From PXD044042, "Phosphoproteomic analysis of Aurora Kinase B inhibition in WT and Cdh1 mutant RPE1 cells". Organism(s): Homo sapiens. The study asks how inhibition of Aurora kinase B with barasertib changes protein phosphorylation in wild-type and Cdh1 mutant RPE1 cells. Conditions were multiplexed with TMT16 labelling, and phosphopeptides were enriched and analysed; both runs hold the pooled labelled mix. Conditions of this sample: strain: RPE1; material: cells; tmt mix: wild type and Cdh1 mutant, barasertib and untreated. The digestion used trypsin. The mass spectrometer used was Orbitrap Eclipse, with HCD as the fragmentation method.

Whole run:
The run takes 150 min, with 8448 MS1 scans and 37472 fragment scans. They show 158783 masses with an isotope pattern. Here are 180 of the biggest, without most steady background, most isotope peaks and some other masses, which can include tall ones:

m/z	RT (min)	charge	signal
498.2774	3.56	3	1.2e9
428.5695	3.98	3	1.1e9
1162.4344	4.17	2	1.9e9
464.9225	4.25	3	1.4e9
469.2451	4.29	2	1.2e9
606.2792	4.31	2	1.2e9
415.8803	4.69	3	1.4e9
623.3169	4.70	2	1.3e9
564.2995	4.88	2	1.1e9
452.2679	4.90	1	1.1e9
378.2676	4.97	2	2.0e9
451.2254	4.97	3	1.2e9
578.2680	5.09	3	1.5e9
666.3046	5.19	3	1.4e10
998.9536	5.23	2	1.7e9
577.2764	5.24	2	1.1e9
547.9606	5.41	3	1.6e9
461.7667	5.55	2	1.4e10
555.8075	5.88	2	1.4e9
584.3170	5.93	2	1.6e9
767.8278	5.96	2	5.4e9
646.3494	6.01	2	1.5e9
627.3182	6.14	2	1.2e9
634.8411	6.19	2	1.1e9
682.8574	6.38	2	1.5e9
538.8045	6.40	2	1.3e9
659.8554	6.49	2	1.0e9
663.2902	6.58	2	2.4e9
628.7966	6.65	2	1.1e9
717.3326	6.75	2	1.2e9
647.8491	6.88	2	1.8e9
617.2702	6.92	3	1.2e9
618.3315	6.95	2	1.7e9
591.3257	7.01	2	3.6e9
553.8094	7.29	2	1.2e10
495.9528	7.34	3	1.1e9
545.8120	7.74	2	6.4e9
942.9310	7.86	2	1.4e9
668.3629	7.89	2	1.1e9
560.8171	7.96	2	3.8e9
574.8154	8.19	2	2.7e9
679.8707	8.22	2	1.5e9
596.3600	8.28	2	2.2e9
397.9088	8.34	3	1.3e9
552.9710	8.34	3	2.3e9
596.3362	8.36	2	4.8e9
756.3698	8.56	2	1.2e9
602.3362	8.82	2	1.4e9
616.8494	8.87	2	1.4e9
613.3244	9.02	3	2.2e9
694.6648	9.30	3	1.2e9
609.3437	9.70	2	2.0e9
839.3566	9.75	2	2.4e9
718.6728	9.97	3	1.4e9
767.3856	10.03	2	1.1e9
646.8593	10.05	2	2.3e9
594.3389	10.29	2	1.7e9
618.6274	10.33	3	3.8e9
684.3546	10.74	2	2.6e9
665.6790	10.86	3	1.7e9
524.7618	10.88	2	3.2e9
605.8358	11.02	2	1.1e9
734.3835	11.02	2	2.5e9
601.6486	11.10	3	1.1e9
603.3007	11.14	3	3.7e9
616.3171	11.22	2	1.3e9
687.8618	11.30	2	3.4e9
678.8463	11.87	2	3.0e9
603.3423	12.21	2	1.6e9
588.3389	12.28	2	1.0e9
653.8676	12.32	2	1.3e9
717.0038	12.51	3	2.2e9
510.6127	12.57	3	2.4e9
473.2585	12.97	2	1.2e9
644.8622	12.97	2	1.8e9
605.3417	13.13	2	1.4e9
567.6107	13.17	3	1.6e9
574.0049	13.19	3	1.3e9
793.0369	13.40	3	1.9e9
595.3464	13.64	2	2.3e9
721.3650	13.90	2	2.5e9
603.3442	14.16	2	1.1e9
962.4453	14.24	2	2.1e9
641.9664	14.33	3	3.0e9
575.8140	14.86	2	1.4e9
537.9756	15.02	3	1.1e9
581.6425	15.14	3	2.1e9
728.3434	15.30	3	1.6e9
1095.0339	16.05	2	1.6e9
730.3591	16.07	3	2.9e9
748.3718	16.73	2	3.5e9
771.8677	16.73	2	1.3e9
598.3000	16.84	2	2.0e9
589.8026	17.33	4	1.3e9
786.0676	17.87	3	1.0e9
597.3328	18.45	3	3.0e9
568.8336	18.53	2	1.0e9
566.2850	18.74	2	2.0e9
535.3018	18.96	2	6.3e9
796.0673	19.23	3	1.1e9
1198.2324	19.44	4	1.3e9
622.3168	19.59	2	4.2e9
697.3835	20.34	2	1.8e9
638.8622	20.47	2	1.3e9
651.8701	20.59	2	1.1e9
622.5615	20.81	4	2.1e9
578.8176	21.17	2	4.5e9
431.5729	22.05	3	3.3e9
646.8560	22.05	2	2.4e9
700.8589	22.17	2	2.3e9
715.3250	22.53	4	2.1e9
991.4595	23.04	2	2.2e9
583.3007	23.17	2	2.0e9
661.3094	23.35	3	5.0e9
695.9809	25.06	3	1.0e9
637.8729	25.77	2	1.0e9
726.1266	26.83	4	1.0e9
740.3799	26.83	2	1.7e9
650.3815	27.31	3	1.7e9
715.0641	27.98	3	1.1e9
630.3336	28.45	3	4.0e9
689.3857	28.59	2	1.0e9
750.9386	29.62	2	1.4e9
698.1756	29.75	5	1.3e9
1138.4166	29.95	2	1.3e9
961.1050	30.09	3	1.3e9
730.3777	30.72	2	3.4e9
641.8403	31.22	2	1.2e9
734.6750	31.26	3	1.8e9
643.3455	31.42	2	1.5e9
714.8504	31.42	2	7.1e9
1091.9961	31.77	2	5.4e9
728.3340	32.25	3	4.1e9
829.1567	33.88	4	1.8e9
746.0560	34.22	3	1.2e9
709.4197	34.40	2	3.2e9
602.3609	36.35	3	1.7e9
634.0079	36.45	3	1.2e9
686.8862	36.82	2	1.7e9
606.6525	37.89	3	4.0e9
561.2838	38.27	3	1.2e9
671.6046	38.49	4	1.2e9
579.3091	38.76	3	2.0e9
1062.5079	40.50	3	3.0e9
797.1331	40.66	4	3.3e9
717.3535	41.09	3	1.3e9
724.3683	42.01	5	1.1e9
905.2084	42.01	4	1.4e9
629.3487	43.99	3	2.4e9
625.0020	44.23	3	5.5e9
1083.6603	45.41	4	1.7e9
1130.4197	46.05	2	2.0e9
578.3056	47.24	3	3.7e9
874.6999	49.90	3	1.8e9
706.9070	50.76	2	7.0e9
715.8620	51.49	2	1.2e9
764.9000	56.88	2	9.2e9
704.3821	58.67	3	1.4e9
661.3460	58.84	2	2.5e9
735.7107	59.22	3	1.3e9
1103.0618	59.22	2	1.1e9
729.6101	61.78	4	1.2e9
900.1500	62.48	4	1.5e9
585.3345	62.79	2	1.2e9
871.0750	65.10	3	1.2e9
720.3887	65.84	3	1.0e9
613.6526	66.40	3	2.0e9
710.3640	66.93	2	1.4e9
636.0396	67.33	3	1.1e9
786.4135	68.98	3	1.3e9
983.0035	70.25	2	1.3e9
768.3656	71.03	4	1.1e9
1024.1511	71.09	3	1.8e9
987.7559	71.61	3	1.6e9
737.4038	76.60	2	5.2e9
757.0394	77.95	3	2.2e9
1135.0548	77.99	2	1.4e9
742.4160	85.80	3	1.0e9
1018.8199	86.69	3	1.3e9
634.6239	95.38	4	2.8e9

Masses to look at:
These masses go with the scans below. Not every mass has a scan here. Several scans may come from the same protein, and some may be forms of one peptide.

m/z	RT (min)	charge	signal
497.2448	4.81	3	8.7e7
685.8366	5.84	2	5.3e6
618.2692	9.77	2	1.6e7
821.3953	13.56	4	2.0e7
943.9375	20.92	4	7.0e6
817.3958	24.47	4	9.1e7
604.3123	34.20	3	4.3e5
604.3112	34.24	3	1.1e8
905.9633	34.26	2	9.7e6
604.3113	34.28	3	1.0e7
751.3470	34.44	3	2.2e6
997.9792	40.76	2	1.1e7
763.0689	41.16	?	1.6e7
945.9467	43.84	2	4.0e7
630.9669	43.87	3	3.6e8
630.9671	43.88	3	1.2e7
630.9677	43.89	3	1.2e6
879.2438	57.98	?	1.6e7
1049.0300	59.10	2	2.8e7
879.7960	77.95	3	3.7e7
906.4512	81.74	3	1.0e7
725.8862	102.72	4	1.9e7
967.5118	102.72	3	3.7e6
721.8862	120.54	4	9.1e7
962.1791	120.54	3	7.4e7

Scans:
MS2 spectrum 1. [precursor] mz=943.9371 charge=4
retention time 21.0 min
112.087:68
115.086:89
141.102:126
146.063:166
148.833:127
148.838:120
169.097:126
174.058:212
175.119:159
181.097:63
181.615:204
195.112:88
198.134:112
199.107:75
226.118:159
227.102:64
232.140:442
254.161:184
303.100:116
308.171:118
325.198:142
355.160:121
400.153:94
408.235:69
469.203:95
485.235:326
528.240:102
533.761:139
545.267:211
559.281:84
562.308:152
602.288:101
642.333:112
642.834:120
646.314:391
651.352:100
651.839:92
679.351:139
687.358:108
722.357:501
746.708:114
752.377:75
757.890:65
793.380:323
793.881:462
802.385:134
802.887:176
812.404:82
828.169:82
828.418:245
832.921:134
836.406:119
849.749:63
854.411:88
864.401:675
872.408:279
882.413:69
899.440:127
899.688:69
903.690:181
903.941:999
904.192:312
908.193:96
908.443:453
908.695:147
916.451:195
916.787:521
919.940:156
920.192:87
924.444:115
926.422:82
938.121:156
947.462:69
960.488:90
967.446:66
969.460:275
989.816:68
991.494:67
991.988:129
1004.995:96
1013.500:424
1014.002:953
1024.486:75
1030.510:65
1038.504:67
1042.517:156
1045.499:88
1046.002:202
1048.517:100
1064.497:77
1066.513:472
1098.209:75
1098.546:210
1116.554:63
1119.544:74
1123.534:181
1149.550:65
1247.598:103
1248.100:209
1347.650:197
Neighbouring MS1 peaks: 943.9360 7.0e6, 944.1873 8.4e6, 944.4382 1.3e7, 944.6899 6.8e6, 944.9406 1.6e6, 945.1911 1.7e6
Best match: [+42.0106]-MEPAPARS[+79.9663]PRPQQDPARPQEPTM[+15.9949]PPPETPSEGR
Estimated probability: 90%
Source protein: Protein PML (PML, P29590)
Peak assignments: 112.087 = imm(R-NH3), 146.063 = a1, 174.058 = b1, 175.119 = y1, 181.097 = y3^2+, 232.140 = y2, 303.100 = b2, 325.198 = int(PAR), 355.160 = int(PQE), 400.153 = b3, 469.203 = int(PQQD), 485.235 = y9^2+, 528.240 = y5-NH3, 533.761 = y10^2+, 545.267 = y5, 559.281 = b10-H3PO4^2+, 646.314 = y6, 679.351 = int(PARPQE), 722.357 = int(PRPQQD), 793.380 = b14-H3PO4^2+, 793.881 = b14-H3PO4^2+ iso1, 864.401 = b8-H3PO4, 872.408 = y8, 969.460 = y9, 1013.500 = y19-CH4SO^2+, 1014.002 = y19-CH4SO^2+ iso1, 1045.499 = y19^2+, 1046.002 = y19^2+ iso1, 1066.513 = y10, 1149.550 = y11-CH4SO, 1347.650 = y13-CH4SO

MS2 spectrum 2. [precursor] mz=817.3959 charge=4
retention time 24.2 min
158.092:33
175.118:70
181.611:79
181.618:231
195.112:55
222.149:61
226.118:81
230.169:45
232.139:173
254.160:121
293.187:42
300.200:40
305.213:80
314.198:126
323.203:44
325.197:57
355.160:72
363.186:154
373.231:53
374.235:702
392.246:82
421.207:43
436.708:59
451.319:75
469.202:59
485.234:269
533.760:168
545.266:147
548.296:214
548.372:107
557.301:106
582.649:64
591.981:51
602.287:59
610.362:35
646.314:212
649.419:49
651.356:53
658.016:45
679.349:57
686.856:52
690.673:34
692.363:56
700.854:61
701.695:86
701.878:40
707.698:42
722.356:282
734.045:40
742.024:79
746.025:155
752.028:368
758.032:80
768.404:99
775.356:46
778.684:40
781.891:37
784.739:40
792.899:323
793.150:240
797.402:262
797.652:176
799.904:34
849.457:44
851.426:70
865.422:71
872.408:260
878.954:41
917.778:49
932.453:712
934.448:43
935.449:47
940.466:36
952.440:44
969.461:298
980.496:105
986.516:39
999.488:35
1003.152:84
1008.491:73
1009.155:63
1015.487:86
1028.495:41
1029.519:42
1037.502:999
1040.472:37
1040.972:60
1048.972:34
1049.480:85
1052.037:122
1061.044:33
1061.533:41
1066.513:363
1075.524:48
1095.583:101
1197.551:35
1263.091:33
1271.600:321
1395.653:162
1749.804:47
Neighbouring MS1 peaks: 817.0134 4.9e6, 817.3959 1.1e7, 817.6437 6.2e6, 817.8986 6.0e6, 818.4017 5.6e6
Against scan 1, the neutral mass is about 506.16 Da lighter. Recurring here: that scan's y2, y5, y6, y8, y9, y9^2+, y10 and y10^2+.
Best match: [+304.2071]-S[+79.9663]PRPQQDPARPQEPTMPPPETPSEGR
Estimated probability: 99%
Source protein: Protein PML (PML, P29590)
Peak assignments: 158.092 = y1-NH3, 175.118 = y1, 195.112 = int(PP), 226.118 = int(PQ), 232.139 = y2, 254.160 = int(PR), 305.213 = tag ion, 314.198 = b3-H3PO4^2+, 325.197 = int(PAR), 355.160 = int(PQE), 363.186 = b3^2+, 421.207 = int(PPPE), 436.708 = y8^2+, 469.202 = int(PQQD), 485.234 = y9^2+, 533.760 = y10^2+, 545.266 = y5, 548.296 = b7-H3PO4^2+, 646.314 = y6, 679.349 = int(PARPQE), 690.673 = b15^3+, 722.356 = int(PRPQQD), 775.356 = y7, 792.899 = precursor-H3PO4^4+, 793.150 = precursor-H3PO4^4+ iso1, 872.408 = y8, 932.453 = y25^3+, 952.440 = y9-NH3, 969.461 = y9, 986.516 = b15-H3PO4^2+, 1028.495 = y19-H2O^2+, 1037.502 = y19^2+, 1049.480 = y10-NH3, 1052.037 = b16-H3PO4^2+, 1066.513 = y10, 1095.583 = b7-H3PO4, 1197.551 = y11, 1263.091 = y23-NH3^2+, 1271.600 = y23^2+, 1395.653 = y13, 1749.804 = y16

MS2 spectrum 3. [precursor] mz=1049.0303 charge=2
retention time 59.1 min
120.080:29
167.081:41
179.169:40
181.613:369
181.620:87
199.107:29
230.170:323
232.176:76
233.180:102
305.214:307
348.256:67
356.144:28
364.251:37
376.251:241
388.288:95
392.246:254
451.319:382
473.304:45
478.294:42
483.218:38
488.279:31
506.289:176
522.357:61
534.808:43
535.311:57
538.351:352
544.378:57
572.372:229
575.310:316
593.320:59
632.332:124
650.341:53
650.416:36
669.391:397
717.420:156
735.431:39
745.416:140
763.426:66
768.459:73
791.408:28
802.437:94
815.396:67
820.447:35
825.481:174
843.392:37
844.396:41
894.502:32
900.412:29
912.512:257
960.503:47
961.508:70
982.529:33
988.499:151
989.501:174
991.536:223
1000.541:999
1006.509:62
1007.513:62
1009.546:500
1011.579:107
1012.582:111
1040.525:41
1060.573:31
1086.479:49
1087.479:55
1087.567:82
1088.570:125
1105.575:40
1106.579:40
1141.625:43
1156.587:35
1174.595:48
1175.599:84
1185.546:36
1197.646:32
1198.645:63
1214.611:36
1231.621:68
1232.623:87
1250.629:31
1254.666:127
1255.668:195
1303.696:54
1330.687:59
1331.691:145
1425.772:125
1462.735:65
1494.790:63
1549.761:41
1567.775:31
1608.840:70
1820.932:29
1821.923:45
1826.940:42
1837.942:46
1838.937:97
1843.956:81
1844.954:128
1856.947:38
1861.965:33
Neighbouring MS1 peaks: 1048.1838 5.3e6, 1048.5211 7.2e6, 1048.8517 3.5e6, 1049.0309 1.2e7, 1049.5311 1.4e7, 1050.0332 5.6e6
Best match: [+304.2071]-SNS[+79.9663]GLGGEVSGVMSK[+304.2071]
Estimated probability: 99%
Source protein: LIM domain-containing protein 1 (LIMD1, Q9UGP4)
Peak assignments: 305.214 = tag ion, 364.251 = a1, 392.246 = b1, 451.319 = y1, 478.294 = a2, 488.279 = b2-H2O, 506.289 = b2, 538.351 = y2, 575.310 = b3-H3PO4, 632.332 = b4-H3PO4, 669.391 = y3, 745.416 = b5-H3PO4, 768.459 = y4, 802.437 = b6-H3PO4, 815.396 = a5, 825.481 = y5, 843.392 = b5, 844.396 = y14-H2O^2+, 894.502 = y6-H2O, 900.412 = b6, 912.512 = y6, 988.499 = b8-H3PO4, 989.501 = b8-H3PO4 iso1, 1011.579 = y7, 1012.582 = y7 iso1, 1040.525 = precursor-NH3^2+, 1086.479 = b8, 1087.479 = b8 iso1, 1087.567 = b9-H3PO4, 1174.595 = b10-H3PO4, 1185.546 = b9, 1197.646 = y9, 1231.621 = b11-H3PO4, 1232.623 = b11-H3PO4 iso1, 1254.666 = y10, 1255.668 = y10 iso1, 1330.687 = b12-H3PO4

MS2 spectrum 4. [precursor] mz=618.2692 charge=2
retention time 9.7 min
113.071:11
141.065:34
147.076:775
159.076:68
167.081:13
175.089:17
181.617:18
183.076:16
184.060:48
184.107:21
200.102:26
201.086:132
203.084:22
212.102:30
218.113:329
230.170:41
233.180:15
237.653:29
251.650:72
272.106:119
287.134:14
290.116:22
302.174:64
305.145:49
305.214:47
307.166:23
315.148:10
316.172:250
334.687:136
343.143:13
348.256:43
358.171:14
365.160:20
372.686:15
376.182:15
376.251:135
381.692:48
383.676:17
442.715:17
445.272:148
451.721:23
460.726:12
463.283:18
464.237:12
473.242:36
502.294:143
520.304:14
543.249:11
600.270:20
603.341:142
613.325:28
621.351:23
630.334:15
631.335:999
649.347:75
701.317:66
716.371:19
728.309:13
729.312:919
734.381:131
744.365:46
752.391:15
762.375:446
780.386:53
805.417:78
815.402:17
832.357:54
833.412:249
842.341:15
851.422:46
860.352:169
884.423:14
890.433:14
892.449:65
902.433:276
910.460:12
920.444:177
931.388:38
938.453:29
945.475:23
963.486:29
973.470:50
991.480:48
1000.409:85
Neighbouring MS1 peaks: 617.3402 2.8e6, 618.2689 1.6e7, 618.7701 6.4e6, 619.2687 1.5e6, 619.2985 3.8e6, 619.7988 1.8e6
Best match: [+304.2071]-AS[+79.9663]GEMASAQ
Estimated probability: 99%
Source protein: Ubiquitin carboxyl-terminal hydrolase 14 (USP14, P54578)
Peak assignments: 141.065 = int(AS-H2O), 147.076 = y1, 159.076 = int(AS), 175.089 = int(MA-CO), 200.102 = y2-H2O, 201.086 = y2-NH3, 203.084 = int(MA), 218.113 = y2, 272.106 = int(MAS-H2O), 287.134 = y3-H2O, 290.116 = int(MAS), 305.145 = y3, 305.214 = tag ion, 348.256 = a1, 358.171 = y4-H2O, 376.182 = y4, 376.251 = b1, 445.272 = b2-H3PO4, 502.294 = b3-H3PO4, 543.249 = b2, 600.270 = b3, 631.335 = b4-H3PO4, 701.317 = a4, 729.312 = b4, 762.375 = b5-H3PO4, 832.357 = a5, 833.412 = b6-H3PO4, 842.341 = b5-H2O, 860.352 = b5, 920.444 = b7-H3PO4, 931.388 = b6, 991.480 = b8-H3PO4, 1000.409 = b7-H2O

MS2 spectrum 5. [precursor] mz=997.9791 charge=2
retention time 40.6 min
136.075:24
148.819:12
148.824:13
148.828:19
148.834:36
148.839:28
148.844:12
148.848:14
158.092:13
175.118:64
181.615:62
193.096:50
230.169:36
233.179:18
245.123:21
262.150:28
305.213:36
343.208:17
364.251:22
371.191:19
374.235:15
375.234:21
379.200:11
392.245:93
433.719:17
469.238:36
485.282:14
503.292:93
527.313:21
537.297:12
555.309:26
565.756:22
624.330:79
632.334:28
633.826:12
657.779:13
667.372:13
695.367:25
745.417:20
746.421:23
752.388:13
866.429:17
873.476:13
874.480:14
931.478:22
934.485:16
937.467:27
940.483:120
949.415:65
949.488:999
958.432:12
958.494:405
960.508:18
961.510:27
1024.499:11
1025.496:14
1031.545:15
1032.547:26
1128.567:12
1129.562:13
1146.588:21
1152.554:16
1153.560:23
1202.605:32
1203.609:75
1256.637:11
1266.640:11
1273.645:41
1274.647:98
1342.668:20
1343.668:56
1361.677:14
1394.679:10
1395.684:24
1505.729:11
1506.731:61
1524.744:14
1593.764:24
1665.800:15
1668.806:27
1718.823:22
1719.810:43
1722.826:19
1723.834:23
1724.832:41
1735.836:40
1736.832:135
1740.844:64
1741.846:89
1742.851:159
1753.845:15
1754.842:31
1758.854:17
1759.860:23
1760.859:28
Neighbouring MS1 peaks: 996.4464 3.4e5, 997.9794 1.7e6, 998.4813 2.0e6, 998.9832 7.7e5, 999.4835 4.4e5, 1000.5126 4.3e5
Best match: [+304.2071]-SYS[+79.9663]AGNASQLEQLSR
Estimated probability: 99%
Source protein: KN motif and ankyrin repeat domain-containing protein 1 (KANK1, Q14678)
Peak assignments: 136.075 = imm(Y), 158.092 = y1-NH3, 175.118 = y1, 245.123 = y2-NH3, 262.150 = y2, 305.213 = tag ion, 364.251 = a1, 371.191 = int(QLE), 375.234 = y3, 392.245 = b1, 485.282 = y4-H2O, 503.292 = y4, 527.313 = a2, 537.297 = b2-H2O, 555.309 = b2, 624.330 = b3-H3PO4, 632.334 = y5, 695.367 = b4-H3PO4, 745.417 = y6, 752.388 = b5-H3PO4, 866.429 = b6-H3PO4, 873.476 = y7, 874.480 = y7 iso1, 937.467 = b7-H3PO4, 960.508 = y8, 1024.499 = b8-H3PO4, 1025.496 = b8-H3PO4 iso1, 1031.545 = y9, 1128.567 = y10-NH3, 1129.562 = y10-NH3 iso1, 1152.554 = b9-H3PO4, 1153.560 = b9-H3PO4 iso1, 1202.605 = y11, 1273.645 = y12, 1342.668 = y13-H3PO4, 1394.679 = b11-H3PO4, 1505.729 = y14-H3PO4

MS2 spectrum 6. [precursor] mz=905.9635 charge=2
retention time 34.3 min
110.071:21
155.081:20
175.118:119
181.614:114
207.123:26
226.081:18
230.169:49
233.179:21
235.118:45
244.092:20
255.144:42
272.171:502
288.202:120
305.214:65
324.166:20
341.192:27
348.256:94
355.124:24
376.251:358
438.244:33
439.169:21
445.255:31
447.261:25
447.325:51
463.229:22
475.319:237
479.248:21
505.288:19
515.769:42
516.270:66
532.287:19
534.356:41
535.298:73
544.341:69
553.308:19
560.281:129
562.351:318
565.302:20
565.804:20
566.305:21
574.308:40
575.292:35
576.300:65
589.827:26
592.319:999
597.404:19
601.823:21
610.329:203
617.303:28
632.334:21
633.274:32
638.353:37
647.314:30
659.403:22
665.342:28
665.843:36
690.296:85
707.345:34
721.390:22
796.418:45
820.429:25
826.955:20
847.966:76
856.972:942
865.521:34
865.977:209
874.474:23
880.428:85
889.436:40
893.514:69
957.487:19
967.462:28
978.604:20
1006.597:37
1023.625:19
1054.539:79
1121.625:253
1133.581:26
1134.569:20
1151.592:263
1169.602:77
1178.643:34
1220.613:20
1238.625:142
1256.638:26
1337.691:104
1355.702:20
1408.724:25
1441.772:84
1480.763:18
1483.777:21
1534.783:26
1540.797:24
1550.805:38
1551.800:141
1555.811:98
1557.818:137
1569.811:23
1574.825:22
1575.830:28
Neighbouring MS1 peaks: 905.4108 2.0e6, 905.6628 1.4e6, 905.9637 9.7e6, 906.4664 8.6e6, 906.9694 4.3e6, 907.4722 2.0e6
Best match: [+304.2071]-AVSPPHLDGPPS[+79.9663]PR
Estimated probability: 99%
Source protein: Protein PML (PML, P29590)
Peak assignments: 110.071 = imm(H), 155.081 = int(GP), 175.118 = y1, 207.123 = int(PH-CO), 235.118 = int(PH), 255.144 = y2-NH3, 272.171 = y2, 305.214 = tag ion, 341.192 = y3-H3PO4, 348.256 = a1, 376.251 = b1, 438.244 = y4-H3PO4, 439.169 = y3, 445.255 = int(PPHL), 447.325 = a2, 463.229 = int(PHLD), 475.319 = b2, 479.248 = y9-H3PO4^2+, 534.356 = a3, 535.298 = y5-H3PO4, 544.341 = b3-H2O, 560.281 = int(PPHLD), 562.351 = b3, 576.300 = y11-H3PO4^2+, 589.827 = b9^2+, 592.319 = y6-H3PO4, 617.303 = int(PPHLDG), 633.274 = y5, 638.353 = b10^2+, 659.403 = b4, 690.296 = y6, 707.345 = y7-H3PO4, 721.390 = b12-H3PO4^2+, 820.429 = y8-H3PO4, 856.972 = precursor-H3PO4^2+, 865.521 = a6, 893.514 = b6, 957.487 = y9-H3PO4, 978.604 = a7, 1006.597 = b7, 1054.539 = y10-H3PO4, 1121.625 = b8, 1151.592 = y11-H3PO4, 1178.643 = b9, 1238.625 = y12-H3PO4, 1337.691 = y13-H3PO4, 1441.772 = b12-H3PO4

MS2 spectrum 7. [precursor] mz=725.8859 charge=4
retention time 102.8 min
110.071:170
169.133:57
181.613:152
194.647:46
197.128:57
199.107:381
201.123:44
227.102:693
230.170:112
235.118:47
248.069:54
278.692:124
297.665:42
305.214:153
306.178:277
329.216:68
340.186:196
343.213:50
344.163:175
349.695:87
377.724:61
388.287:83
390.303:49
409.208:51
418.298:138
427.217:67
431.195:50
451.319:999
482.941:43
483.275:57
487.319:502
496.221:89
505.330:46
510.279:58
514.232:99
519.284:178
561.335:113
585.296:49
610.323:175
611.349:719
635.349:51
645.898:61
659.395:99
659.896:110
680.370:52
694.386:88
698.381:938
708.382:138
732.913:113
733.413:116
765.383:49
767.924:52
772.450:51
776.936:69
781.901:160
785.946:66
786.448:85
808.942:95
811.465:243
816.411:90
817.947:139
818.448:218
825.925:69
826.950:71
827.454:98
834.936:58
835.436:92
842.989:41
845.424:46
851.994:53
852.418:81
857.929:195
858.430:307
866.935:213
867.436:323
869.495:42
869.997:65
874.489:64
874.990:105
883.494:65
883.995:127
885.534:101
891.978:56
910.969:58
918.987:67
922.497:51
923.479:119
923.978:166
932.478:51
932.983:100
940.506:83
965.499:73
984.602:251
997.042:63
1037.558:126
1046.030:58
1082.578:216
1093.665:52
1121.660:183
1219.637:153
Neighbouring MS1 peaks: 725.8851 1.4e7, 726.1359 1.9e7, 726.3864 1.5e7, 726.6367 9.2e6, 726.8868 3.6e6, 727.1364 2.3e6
Best match: [+304.2071]-LS[+79.9663]PTSLVHPVM[+15.9949]STLPELSC[+57.0215]K[+304.2071]
Estimated probability: 98%
Source protein: LIM domain-containing protein 1 (LIMD1, Q9UGP4)
Peak assignments: 110.071 = imm(H), 169.133 = int(PV-CO), 197.128 = int(PV), 199.107 = int(PT), 201.123 = int(SL), 227.102 = int(PE), 235.118 = int(HP), 248.069 = int(SC[+57.0215]), 297.665 = y2-NH3^2+, 305.214 = tag ion, 306.178 = y2^2+, 340.186 = int(LPE), 344.163 = int(PVM[+15.9949]), 349.695 = y3^2+, 390.303 = a1, 418.298 = b1, 427.217 = int(PELS), 431.195 = int(PVM[+15.9949]S), 451.319 = y1, 487.319 = b2-H3PO4, 510.279 = y6-H2O^2+, 519.284 = y6^2+, 561.335 = b8-H3PO4^2+, 585.296 = b2, 610.323 = b8^2+, 611.349 = y2, 635.349 = int(PTSLVH), 659.395 = b10-H3PO4^2+, 659.896 = b10-H3PO4^2+ iso1, 680.370 = y3-H2O, 698.381 = y3, 708.382 = b10^2+, 732.913 = b11-H3PO4^2+, 733.413 = b11-H3PO4^2+ iso1, 765.383 = b4-H2O, 772.450 = b5-H3PO4, 781.901 = b11^2+, 811.465 = y4, 816.411 = b12-H2O^2+, 826.950 = b13-H3PO4^2+, 827.454 = b13-H3PO4^2+ iso1, 852.418 = b5-H2O, 866.935 = b13-H2O^2+, 867.436 = b13-H2O^2+ iso1, 883.494 = b14-H3PO4^2+, 883.995 = b14-H3PO4^2+ iso1, 885.534 = b6-H3PO4, 922.497 = y5-H2O, 923.479 = y5-NH3, 932.478 = b14^2+, 932.983 = b14^2+ iso1, 940.506 = y5, 965.499 = b6-H2O, 984.602 = b7-H3PO4, 1037.558 = y6, 1082.578 = b7, 1121.660 = b8-H3PO4, 1219.637 = b8

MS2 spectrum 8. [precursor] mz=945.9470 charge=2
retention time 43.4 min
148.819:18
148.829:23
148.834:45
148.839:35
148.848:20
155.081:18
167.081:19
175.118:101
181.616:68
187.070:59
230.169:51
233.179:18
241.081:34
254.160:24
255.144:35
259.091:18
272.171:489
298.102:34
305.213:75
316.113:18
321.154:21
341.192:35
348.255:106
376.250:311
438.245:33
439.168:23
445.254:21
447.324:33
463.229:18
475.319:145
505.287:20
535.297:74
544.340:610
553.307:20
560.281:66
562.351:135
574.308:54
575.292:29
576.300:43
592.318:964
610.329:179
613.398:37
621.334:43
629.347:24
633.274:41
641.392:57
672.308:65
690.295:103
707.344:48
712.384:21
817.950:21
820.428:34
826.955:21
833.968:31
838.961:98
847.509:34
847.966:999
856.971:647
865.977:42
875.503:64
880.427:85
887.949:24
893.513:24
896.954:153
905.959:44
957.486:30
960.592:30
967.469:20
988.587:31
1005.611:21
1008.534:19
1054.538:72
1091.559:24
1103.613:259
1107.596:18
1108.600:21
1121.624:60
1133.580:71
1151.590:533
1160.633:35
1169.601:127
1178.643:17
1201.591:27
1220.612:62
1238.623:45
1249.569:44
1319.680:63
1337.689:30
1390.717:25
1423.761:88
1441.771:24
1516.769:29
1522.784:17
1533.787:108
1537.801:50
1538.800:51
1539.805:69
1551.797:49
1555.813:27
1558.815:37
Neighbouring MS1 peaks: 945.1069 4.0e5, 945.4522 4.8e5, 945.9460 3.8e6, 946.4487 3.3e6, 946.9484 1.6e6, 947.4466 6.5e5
Compared with scan 6, the neutral mass is about 79.97 Da heavier. Recurring here: that scan's b1, b2, y1, y2, y3, y5 and y6. Moved by the same mass: scan 6's b8 to 1201.591.
Best match: [+304.2071]-AVS[+79.9663]PPHLDGPPS[+79.9663]PR
Estimated probability: 99%
Source protein: Protein PML (PML, P29590)
Peak assignments: 155.081 = int(GP), 175.118 = y1, 254.160 = y2-H2O, 255.144 = y2-NH3, 272.171 = y2, 305.213 = tag ion, 341.192 = y3-H3PO4, 348.255 = a1, 376.250 = b1, 438.245 = y4-H3PO4, 439.168 = y3, 445.254 = int(PPHL), 447.324 = a2, 463.229 = int(PHLD), 475.319 = b2, 535.297 = y5-H3PO4, 544.340 = b3-H3PO4, 560.281 = int(PPHLD), 576.300 = y11-H3PO4^2+, 592.318 = y6-H3PO4, 629.347 = b10-H3PO4^2+, 633.274 = y5, 641.392 = b4-H3PO4, 690.295 = y6, 707.344 = y7-H3PO4, 820.428 = y8-H3PO4, 875.503 = b6-H3PO4, 896.954 = precursor-H3PO4^2+, 957.486 = y9-H3PO4, 988.587 = b7-H3PO4, 1054.538 = y10-H3PO4, 1103.613 = b8-H3PO4, 1151.590 = y11-H3PO4, 1160.633 = b9-H3PO4, 1201.591 = b8, 1249.569 = y11

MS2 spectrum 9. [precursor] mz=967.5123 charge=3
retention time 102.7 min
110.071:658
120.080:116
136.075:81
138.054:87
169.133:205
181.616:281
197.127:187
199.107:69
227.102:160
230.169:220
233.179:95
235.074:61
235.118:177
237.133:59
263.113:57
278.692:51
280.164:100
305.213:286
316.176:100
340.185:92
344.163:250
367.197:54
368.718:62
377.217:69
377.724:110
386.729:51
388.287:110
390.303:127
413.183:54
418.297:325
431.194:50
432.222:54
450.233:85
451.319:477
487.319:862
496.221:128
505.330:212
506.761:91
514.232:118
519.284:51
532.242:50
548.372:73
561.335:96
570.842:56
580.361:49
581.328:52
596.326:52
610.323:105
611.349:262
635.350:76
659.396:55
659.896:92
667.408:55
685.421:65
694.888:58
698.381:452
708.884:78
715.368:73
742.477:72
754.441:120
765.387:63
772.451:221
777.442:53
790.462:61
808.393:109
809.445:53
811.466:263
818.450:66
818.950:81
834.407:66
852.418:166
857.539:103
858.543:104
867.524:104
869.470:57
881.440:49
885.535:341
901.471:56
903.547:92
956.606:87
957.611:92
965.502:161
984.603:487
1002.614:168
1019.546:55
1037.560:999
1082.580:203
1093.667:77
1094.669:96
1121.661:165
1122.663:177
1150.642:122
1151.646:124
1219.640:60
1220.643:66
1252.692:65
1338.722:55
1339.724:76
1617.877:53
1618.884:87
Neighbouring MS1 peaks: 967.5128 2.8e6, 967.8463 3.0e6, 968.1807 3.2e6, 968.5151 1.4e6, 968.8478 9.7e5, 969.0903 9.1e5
Same neutral mass as scan 7, in a different charge state and at about the same time. The peaks in common include scan 7's b8, b8^2+, y1, y2, y3, y4, y6 and y6^2+.
Best match: [+304.2071]-LS[+79.9663]PTSLVHPVM[+15.9949]STLPELSC[+57.0215]K[+304.2071]
Estimated probability: 80%
Other contenders: [+304.2071]-LSPT[+79.9663]SLVHPVM[+15.9949]STLPELSC[+57.0215]K[+304.2071] (prob. 15%)
The doubt is over which residue is modified.
Source protein: LIM domain-containing protein 1 (LIMD1, Q9UGP4)
Peak assignments (top candidate): 110.071 = imm(H), 169.133 = int(PV-CO), 197.127 = int(PV), 199.107 = int(PT), 227.102 = int(PE), 235.074 = int(M[+15.9949]S), 235.118 = int(HP), 237.133 = int(VH), 305.213 = tag ion, 340.185 = int(LPE), 344.163 = int(PVM[+15.9949]), 390.303 = a1, 418.297 = b1, 431.194 = int(PVM[+15.9949]S), 451.319 = y1, 487.319 = b2-H3PO4, 519.284 = y6^2+, 532.242 = int(PVM[+15.9949]ST), 561.335 = b8-H3PO4^2+, 610.323 = b8^2+, 611.349 = y2, 635.350 = int(PTSLVH), 659.396 = b10-H3PO4^2+, 685.421 = b4-H3PO4, 698.381 = y3, 765.387 = b4-H2O, 772.451 = b5-H3PO4, 811.466 = y4, 852.418 = b5-H2O, 885.535 = b6-H3PO4, 965.502 = b6-H2O, 984.603 = b7-H3PO4, 1019.546 = y6-H2O, 1037.560 = y6, 1082.580 = b7, 1121.661 = b8-H3PO4, 1122.663 = b8-H3PO4 iso1, 1150.642 = y7, 1151.646 = y7 iso1, 1219.640 = b8, 1220.643 = b8 iso1, 1338.722 = y9, 1339.724 = y9 iso1, 1617.877 = y12-CH4SO, 1618.884 = y12-CH4SO iso1

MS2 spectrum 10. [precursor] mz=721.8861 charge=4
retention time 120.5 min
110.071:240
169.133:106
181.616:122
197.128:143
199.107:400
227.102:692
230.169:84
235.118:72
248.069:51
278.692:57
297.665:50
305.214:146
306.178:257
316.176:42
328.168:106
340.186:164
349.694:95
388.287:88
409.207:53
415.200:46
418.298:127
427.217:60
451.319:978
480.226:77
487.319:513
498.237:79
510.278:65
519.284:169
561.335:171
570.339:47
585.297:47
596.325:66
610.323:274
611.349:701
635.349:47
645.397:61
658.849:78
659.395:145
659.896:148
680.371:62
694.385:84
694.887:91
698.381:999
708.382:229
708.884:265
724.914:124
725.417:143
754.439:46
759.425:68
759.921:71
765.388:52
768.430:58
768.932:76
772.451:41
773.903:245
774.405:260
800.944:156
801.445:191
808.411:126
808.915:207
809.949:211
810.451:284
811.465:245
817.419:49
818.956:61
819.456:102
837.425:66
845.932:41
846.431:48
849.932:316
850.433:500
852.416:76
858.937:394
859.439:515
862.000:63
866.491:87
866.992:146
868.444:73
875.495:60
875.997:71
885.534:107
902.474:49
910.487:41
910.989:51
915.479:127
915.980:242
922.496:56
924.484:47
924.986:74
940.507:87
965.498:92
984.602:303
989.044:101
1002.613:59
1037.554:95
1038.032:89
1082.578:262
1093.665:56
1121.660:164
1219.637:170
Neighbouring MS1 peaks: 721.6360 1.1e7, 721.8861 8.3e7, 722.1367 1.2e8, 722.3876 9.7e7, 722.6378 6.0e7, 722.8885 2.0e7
Compared with scan 7, the neutral mass is about 16.00 Da lighter. The peaks in common include that scan's y2, y2^2+, y3, y3^2+, y4, y5, y6 and y6^2+. Shifted by that mass, divided by the ion's charge: scan 7's b11^2+ to 773.903, b14^2+ to 924.484.
Best match: [+304.2071]-LS[+79.9663]PTSLVHPVMSTLPELSC[+57.0215]K[+304.2071]
Estimated probability: 99%
Source protein: LIM domain-containing protein 1 (LIMD1, Q9UGP4)
Peak assignments: 110.071 = imm(H), 169.133 = int(PV-CO), 197.128 = int(PV), 199.107 = int(PT), 227.102 = int(PE), 235.118 = int(HP), 248.069 = int(SC[+57.0215]), 297.665 = y2-NH3^2+, 305.214 = tag ion, 306.178 = y2^2+, 328.168 = int(PVM), 340.186 = int(LPE), 349.694 = y3^2+, 415.200 = int(PVMS), 418.298 = b1, 427.217 = int(PELS), 451.319 = y1, 487.319 = b2-H3PO4, 510.278 = y6-H2O^2+, 519.284 = y6^2+, 561.335 = b8-H3PO4^2+, 585.297 = b2, 610.323 = b8^2+, 611.349 = y2, 635.349 = int(PTSLVH), 658.849 = b9^2+, 659.395 = b10-H3PO4^2+, 659.896 = b10-H3PO4^2+ iso1, 680.371 = y3-H2O, 698.381 = y3, 708.382 = b10^2+, 708.884 = b10^2+ iso1, 724.914 = b11-H3PO4^2+, 725.417 = b11-H3PO4^2+ iso1, 765.388 = b4-H2O, 768.430 = b12-H3PO4^2+, 768.932 = b12-H3PO4^2+ iso1, 772.451 = b5-H3PO4, 773.903 = b11^2+, 774.405 = b11^2+ iso1, 808.411 = b12-H2O^2+, 808.915 = b12-H2O^2+ iso1, 811.465 = y4, 817.419 = b12^2+, 818.956 = b13-H3PO4^2+, 819.456 = b13-H3PO4^2+ iso1, 852.416 = b5-H2O, 858.937 = b13-H2O^2+, 859.439 = b13-H2O^2+ iso1, 875.495 = b14-H3PO4^2+, 875.997 = b14-H3PO4^2+ iso1, 885.534 = b6-H3PO4, 915.479 = b14-H2O^2+, 915.980 = b14-H2O^2+ iso1, 922.496 = y5-H2O, 924.484 = b14^2+, 924.986 = b14^2+ iso1, 940.507 = y5, 965.498 = b6-H2O, 984.602 = b7-H3PO4, 1037.554 = y6, 1082.578 = b7, 1121.660 = b8-H3PO4, 1219.637 = b8

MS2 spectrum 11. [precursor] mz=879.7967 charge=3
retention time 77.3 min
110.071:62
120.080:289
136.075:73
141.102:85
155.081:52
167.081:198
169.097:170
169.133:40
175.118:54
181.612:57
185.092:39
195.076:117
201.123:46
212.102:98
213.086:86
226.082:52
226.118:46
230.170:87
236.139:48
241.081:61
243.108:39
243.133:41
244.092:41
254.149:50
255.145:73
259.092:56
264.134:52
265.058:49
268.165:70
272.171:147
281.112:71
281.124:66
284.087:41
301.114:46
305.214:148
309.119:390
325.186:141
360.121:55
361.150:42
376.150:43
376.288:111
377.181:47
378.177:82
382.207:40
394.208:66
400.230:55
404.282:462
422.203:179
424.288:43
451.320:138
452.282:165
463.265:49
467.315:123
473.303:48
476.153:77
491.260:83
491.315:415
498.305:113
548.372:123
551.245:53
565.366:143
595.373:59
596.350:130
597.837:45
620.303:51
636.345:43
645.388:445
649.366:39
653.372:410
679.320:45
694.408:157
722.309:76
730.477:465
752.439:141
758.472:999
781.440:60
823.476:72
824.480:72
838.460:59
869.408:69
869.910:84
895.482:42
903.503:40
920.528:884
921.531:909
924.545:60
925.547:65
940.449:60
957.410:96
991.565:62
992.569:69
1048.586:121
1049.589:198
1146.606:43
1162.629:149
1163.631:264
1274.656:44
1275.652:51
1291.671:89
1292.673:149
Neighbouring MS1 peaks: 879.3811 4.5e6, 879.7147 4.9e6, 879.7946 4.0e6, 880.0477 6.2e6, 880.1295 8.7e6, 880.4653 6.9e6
Best match: [+304.2071]-VSPGLPS[+79.9663]PNLENGAPAVGPVQPR
Estimated probability: 99%
Source protein: LIM domain-containing protein 1 (LIMD1, Q9UGP4)
Peak assignments: 175.118 = y1, 226.118 = int(GAP), 243.108 = int(NGA), 254.149 = int(VGP), 255.145 = y2-NH3, 268.165 = int(PGL), 272.171 = y2, 301.114 = int(ENG), 305.214 = tag ion, 325.186 = int(PNL), 376.288 = a1, 382.207 = int(GPVQ), 400.230 = y3, 404.282 = b1, 473.303 = b2-H2O, 476.153 = int(PS[+79.9663]PN), 491.315 = b2, 596.350 = y5, 636.345 = y6-NH3, 645.388 = b4, 653.372 = y6, 730.477 = a5, 752.439 = y7, 758.472 = b5, 823.476 = y8, 824.480 = y8 iso1, 903.503 = y9-NH3, 920.528 = y9, 921.531 = y9 iso1, 924.545 = b7-H3PO4, 925.547 = b7-H3PO4 iso1, 940.449 = y18^2+, 991.565 = y10, 992.569 = y10 iso1, 1048.586 = y11, 1162.629 = y12, 1274.656 = y13-NH3, 1275.652 = y13-NH3 iso1, 1291.671 = y13

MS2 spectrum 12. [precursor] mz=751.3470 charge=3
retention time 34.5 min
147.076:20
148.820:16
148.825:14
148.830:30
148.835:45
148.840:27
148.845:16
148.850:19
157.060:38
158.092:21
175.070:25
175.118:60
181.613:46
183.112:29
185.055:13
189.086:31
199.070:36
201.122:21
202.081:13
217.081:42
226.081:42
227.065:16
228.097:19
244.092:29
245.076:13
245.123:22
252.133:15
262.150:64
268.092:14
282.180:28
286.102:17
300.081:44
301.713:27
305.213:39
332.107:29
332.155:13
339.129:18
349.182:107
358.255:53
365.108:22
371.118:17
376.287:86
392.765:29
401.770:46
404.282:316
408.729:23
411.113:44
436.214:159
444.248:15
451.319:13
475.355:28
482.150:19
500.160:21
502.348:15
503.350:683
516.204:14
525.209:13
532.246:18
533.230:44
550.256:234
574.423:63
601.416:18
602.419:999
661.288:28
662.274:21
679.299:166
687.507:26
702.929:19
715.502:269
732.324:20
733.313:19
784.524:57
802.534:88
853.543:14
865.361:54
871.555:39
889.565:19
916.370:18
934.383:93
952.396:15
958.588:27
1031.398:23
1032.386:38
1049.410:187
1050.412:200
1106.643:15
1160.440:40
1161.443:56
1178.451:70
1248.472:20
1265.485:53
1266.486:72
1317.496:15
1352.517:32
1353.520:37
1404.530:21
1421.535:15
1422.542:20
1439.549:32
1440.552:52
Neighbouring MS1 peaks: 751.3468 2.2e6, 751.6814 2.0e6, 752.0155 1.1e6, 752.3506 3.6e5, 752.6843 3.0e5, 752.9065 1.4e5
Best match: [+304.2071]-VVVISSSEDS[+79.9663]DAENSSSR
Estimated probability: 95%
Source protein: Protein PML (PML, P29590)
Peak assignments: 147.076 = int(SS-CO), 157.060 = int(SS-H2O), 158.092 = y1-NH3, 175.070 = int(SS), 175.118 = y1, 183.112 = int(IS-H2O), 189.086 = int(SE-CO), 199.070 = int(SE-H2O), 201.122 = int(IS), 202.081 = int(NS), 217.081 = int(SE), 226.081 = int(EN-H2O), 227.065 = int(ED-H2O), 244.092 = int(EN), 245.076 = int(ED), 245.123 = y2-NH3, 262.150 = y2, 305.213 = tag ion, 332.107 = int(SED), 332.155 = y3-NH3, 349.182 = y3, 376.287 = a1, 404.282 = b1, 436.214 = y4, 475.355 = a2, 503.350 = b2, 525.209 = y10-H3PO4^2+, 532.246 = y5-H2O, 533.230 = y5-NH3, 550.256 = y5, 574.423 = a3, 602.419 = b3, 661.288 = y6-H2O, 662.274 = y6-NH3, 679.299 = y6, 687.507 = a4, 715.502 = b4, 732.324 = y7-H2O, 733.313 = y7-NH3, 784.524 = b5-H2O, 802.534 = b5, 865.361 = y8, 871.555 = b6-H2O, 889.565 = b6, 916.370 = y17-NH3^2+, 934.383 = y9-H3PO4, 958.588 = b7-H2O, 1049.410 = y10-H3PO4, 1050.412 = y10-H3PO4 iso1, 1178.451 = y11-H3PO4, 1265.485 = y12-H3PO4, 1266.486 = y12-H3PO4 iso1, 1352.517 = y13-H3PO4, 1353.520 = y13-H3PO4 iso1, 1439.549 = y14-H3PO4, 1440.552 = y14-H3PO4 iso1

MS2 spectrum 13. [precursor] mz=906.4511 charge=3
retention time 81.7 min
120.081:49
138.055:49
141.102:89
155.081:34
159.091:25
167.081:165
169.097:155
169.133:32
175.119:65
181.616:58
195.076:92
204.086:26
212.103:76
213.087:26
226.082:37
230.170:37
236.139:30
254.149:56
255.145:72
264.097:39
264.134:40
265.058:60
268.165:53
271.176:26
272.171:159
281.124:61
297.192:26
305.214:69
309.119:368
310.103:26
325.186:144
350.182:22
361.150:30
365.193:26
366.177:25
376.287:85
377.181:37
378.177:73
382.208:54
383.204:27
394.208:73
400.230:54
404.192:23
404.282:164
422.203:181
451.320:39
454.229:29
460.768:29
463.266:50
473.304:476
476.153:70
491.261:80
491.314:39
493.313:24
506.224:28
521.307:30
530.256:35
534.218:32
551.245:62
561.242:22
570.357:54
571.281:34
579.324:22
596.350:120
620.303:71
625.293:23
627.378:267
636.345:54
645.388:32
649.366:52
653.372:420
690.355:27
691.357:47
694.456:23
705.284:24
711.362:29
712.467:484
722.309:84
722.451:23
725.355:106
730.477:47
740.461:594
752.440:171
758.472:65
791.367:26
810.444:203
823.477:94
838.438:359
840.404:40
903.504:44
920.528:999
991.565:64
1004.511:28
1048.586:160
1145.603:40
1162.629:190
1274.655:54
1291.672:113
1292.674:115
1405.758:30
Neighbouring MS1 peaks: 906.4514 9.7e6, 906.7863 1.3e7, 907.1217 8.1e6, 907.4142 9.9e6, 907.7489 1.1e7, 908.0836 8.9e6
Compared with scan 11, the neutral mass is about 79.96 Da heavier. The peaks in common include scan 11's y6, y7, y8, y9, y10, y11, y12 and y13. Moved by the same mass: that scan's b2 to 571.281, b4 to 725.355, b5 to 838.438.
Best match: [+304.2071]-VS[+79.9663]PGLPS[+79.9663]PNLENGAPAVGPVQPR
Estimated probability: 99%
Source protein: LIM domain-containing protein 1 (LIMD1, Q9UGP4)
Peak assignments: 141.102 = int(AP-CO), 155.081 = int(PG), 169.097 = int(AP), 175.119 = y1, 212.103 = int(PN), 254.149 = int(VGP), 255.145 = y2-NH3, 265.058 = int(S[+79.9663]P), 268.165 = int(PGL), 272.171 = y2, 305.214 = tag ion, 325.186 = int(PNL), 376.287 = a1, 382.208 = int(GPVQ), 383.204 = y3-NH3, 400.230 = y3, 404.282 = b1, 454.229 = int(PNLE), 460.768 = y9^2+, 473.304 = b2-H3PO4, 476.153 = int(PS[+79.9663]PN), 521.307 = int(PAVGPV), 570.357 = b3-H3PO4, 571.281 = b2, 579.324 = y5-NH3, 596.350 = y5, 625.293 = int(PNLENG), 627.378 = b4-H3PO4, 636.345 = y6-NH3, 653.372 = y6, 725.355 = b4, 740.461 = b5-H3PO4, 752.440 = y7, 810.444 = a5, 823.477 = y8, 838.438 = b5, 903.504 = y9-NH3, 920.528 = y9, 991.565 = y10, 1004.511 = b7-H3PO4, 1048.586 = y11, 1145.603 = y12-NH3, 1162.629 = y12, 1274.655 = y13-NH3, 1291.672 = y13, 1292.674 = y13 iso1

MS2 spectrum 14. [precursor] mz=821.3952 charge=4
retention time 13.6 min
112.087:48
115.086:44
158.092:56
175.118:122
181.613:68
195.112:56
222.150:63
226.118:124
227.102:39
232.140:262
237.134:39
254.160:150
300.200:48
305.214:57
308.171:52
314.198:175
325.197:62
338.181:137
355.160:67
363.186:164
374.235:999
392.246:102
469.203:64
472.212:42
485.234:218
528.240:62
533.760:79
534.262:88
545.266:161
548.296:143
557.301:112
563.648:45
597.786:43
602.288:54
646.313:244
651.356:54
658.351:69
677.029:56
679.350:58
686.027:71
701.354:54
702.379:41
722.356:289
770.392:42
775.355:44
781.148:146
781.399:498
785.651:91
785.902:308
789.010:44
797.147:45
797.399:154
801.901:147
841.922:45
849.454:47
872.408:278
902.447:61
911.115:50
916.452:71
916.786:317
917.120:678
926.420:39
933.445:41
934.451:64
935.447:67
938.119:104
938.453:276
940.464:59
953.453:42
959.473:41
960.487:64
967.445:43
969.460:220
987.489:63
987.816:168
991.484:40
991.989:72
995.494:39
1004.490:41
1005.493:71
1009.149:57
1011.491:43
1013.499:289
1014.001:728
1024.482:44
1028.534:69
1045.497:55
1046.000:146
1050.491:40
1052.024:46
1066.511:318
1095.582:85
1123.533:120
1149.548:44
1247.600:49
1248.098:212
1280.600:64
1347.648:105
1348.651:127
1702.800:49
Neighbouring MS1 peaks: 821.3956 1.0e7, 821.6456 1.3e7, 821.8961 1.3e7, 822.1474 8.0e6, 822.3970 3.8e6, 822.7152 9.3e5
Compared with scan 2, this peptide measures about 16.00 Da heavier. The peaks in common include scan 2's y5, y6, y7, y8, y9, y9^2+, y10 and y10^2+. Moved by the same mass, divided by the ion's charge: that scan's y19^2+ to 1045.497.
Best match: [+304.2071]-S[+79.9663]PRPQQDPARPQEPTM[+15.9949]PPPETPSEGR
Estimated probability: 90%
Source protein: Protein PML (PML, P29590)
Peak assignments: 112.087 = imm(R-NH3), 158.092 = y1-NH3, 175.118 = y1, 232.140 = y2, 305.214 = tag ion, 314.198 = b3-H3PO4^2+, 325.197 = int(PAR), 355.160 = int(PQE), 363.186 = b3^2+, 469.203 = int(PQQD), 472.212 = b1, 485.234 = y9^2+, 528.240 = y5-NH3, 533.760 = y10^2+, 534.262 = y10^2+ iso1, 545.266 = y5, 548.296 = b7-H3PO4^2+, 646.313 = y6, 679.350 = int(PARPQE), 722.356 = int(PRPQQD), 775.355 = y7, 872.408 = y8, 933.445 = b5-NH3, 969.460 = y9, 1013.499 = y19-CH4SO^2+, 1045.497 = y19^2+, 1066.511 = y10, 1095.582 = b7-H3PO4, 1149.548 = y11-CH4SO, 1347.648 = y13-CH4SO, 1348.651 = y24-H2O^2+

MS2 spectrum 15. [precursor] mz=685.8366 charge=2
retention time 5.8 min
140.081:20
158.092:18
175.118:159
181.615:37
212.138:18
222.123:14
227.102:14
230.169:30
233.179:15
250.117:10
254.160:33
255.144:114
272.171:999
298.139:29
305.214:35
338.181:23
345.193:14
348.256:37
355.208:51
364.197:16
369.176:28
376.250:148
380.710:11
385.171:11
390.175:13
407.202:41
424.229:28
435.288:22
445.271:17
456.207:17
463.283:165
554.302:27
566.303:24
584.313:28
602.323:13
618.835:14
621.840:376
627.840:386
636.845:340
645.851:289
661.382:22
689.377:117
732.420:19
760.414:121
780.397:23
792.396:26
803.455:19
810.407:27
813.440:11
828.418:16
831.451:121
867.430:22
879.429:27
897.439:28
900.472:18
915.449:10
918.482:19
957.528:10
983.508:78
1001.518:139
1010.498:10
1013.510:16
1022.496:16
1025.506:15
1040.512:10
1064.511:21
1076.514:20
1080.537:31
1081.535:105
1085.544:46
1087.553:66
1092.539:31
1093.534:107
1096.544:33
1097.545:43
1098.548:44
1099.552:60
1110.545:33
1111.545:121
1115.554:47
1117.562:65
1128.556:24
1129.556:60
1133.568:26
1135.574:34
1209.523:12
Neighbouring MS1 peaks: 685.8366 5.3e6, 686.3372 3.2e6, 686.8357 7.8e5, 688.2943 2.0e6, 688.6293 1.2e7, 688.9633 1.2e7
Best match: [+304.2071]-ASPEAAST[+79.9663]PR
Estimated probability: 99%
Source protein: Protein PML (PML, P29590)
Peak assignments: 158.092 = y1-NH3, 175.118 = y1, 227.102 = int(PE), 254.160 = y2-H2O, 255.144 = y2-NH3, 272.171 = y2, 298.139 = int(PEA), 305.214 = tag ion, 348.256 = a1, 355.208 = y3-H3PO4, 369.176 = int(PEAA), 376.250 = b1, 385.171 = int(SPEA), 435.288 = a2, 445.271 = b2-H2O, 456.207 = int(PEAAS), 463.283 = b2, 584.313 = y6-H3PO4, 636.845 = precursor-H3PO4^2+, 661.382 = a4, 689.377 = b4, 732.420 = a5, 760.414 = b5, 803.455 = a6, 810.407 = y8-H3PO4, 813.440 = b6-H2O, 831.451 = b6, 897.439 = y9-H3PO4, 900.472 = b7-H2O, 918.482 = b7, 1001.518 = b8-H3PO4

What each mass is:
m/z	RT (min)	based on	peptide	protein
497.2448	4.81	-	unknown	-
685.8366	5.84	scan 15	[+304.2071]-ASPEAAST[+79.9663]PR	PML
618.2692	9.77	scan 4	[+304.2071]-AS[+79.9663]GEMASAQ	USP14
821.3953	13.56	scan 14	[+304.2071]-S[+79.9663]PRPQQDPARPQEPTM[+15.9949]PPPETPSEGR	PML
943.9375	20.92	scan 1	[+42.0106]-MEPAPARS[+79.9663]PRPQQDPARPQEPTM[+15.9949]PPPETPSEGR	PML
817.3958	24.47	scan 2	[+304.2071]-S[+79.9663]PRPQQDPARPQEPTMPPPETPSEGR	PML
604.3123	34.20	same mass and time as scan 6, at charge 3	[+304.2071]-AVSPPHLDGPPS[+79.9663]PR	PML
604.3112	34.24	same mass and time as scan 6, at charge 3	[+304.2071]-AVSPPHLDGPPS[+79.9663]PR	PML
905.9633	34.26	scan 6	[+304.2071]-AVSPPHLDGPPS[+79.9663]PR	PML
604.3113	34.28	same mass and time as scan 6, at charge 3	[+304.2071]-AVSPPHLDGPPS[+79.9663]PR	PML
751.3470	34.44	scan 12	[+304.2071]-VVVISSSEDS[+79.9663]DAENSSSR	PML
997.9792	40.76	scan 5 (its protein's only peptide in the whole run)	[+304.2071]-SYS[+79.9663]AGNASQLEQLSR	KANK1 (rests on one peptide)
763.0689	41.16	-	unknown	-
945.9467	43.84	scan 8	[+304.2071]-AVS[+79.9663]PPHLDGPPS[+79.9663]PR	PML
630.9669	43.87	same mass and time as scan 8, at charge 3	[+304.2071]-AVS[+79.9663]PPHLDGPPS[+79.9663]PR	PML
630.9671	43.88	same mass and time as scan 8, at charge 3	[+304.2071]-AVS[+79.9663]PPHLDGPPS[+79.9663]PR	PML
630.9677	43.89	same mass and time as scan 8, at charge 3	[+304.2071]-AVS[+79.9663]PPHLDGPPS[+79.9663]PR	PML
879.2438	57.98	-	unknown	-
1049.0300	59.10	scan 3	[+304.2071]-SNS[+79.9663]GLGGEVSGVMSK[+304.2071]	LIMD1
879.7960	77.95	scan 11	[+304.2071]-VSPGLPS[+79.9663]PNLENGAPAVGPVQPR	LIMD1
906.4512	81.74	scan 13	[+304.2071]-VS[+79.9663]PGLPS[+79.9663]PNLENGAPAVGPVQPR	LIMD1
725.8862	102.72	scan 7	[+304.2071]-LS[+79.9663]PTSLVHPVM[+15.9949]STLPELSC[+57.0215]K[+304.2071]	LIMD1
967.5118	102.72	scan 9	[+304.2071]-LS[+79.9663]PTSLVHPVM[+15.9949]STLPELSC[+57.0215]K[+304.2071] (site uncertain)	LIMD1
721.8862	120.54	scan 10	[+304.2071]-LS[+79.9663]PTSLVHPVMSTLPELSC[+57.0215]K[+304.2071]	LIMD1
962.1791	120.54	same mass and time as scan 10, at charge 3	[+304.2071]-LS[+79.9663]PTSLVHPVMSTLPELSC[+57.0215]K[+304.2071]	LIMD1

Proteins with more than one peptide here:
- Scans 1, 2, 6, 8, 12, 14 and 15: 5 peptides of Protein PML (PML, P29590). These scans cover residues 1-33, 402-411, 516-529 and 556-573 of its 882 residues.
- Scans 3, 7, 9, 10, 11 and 13: 3 peptides of LIM domain-containing protein 1 (LIMD1, Q9UGP4). These scans cover residues 271-293, 314-328 and 383-402 of its 676 residues.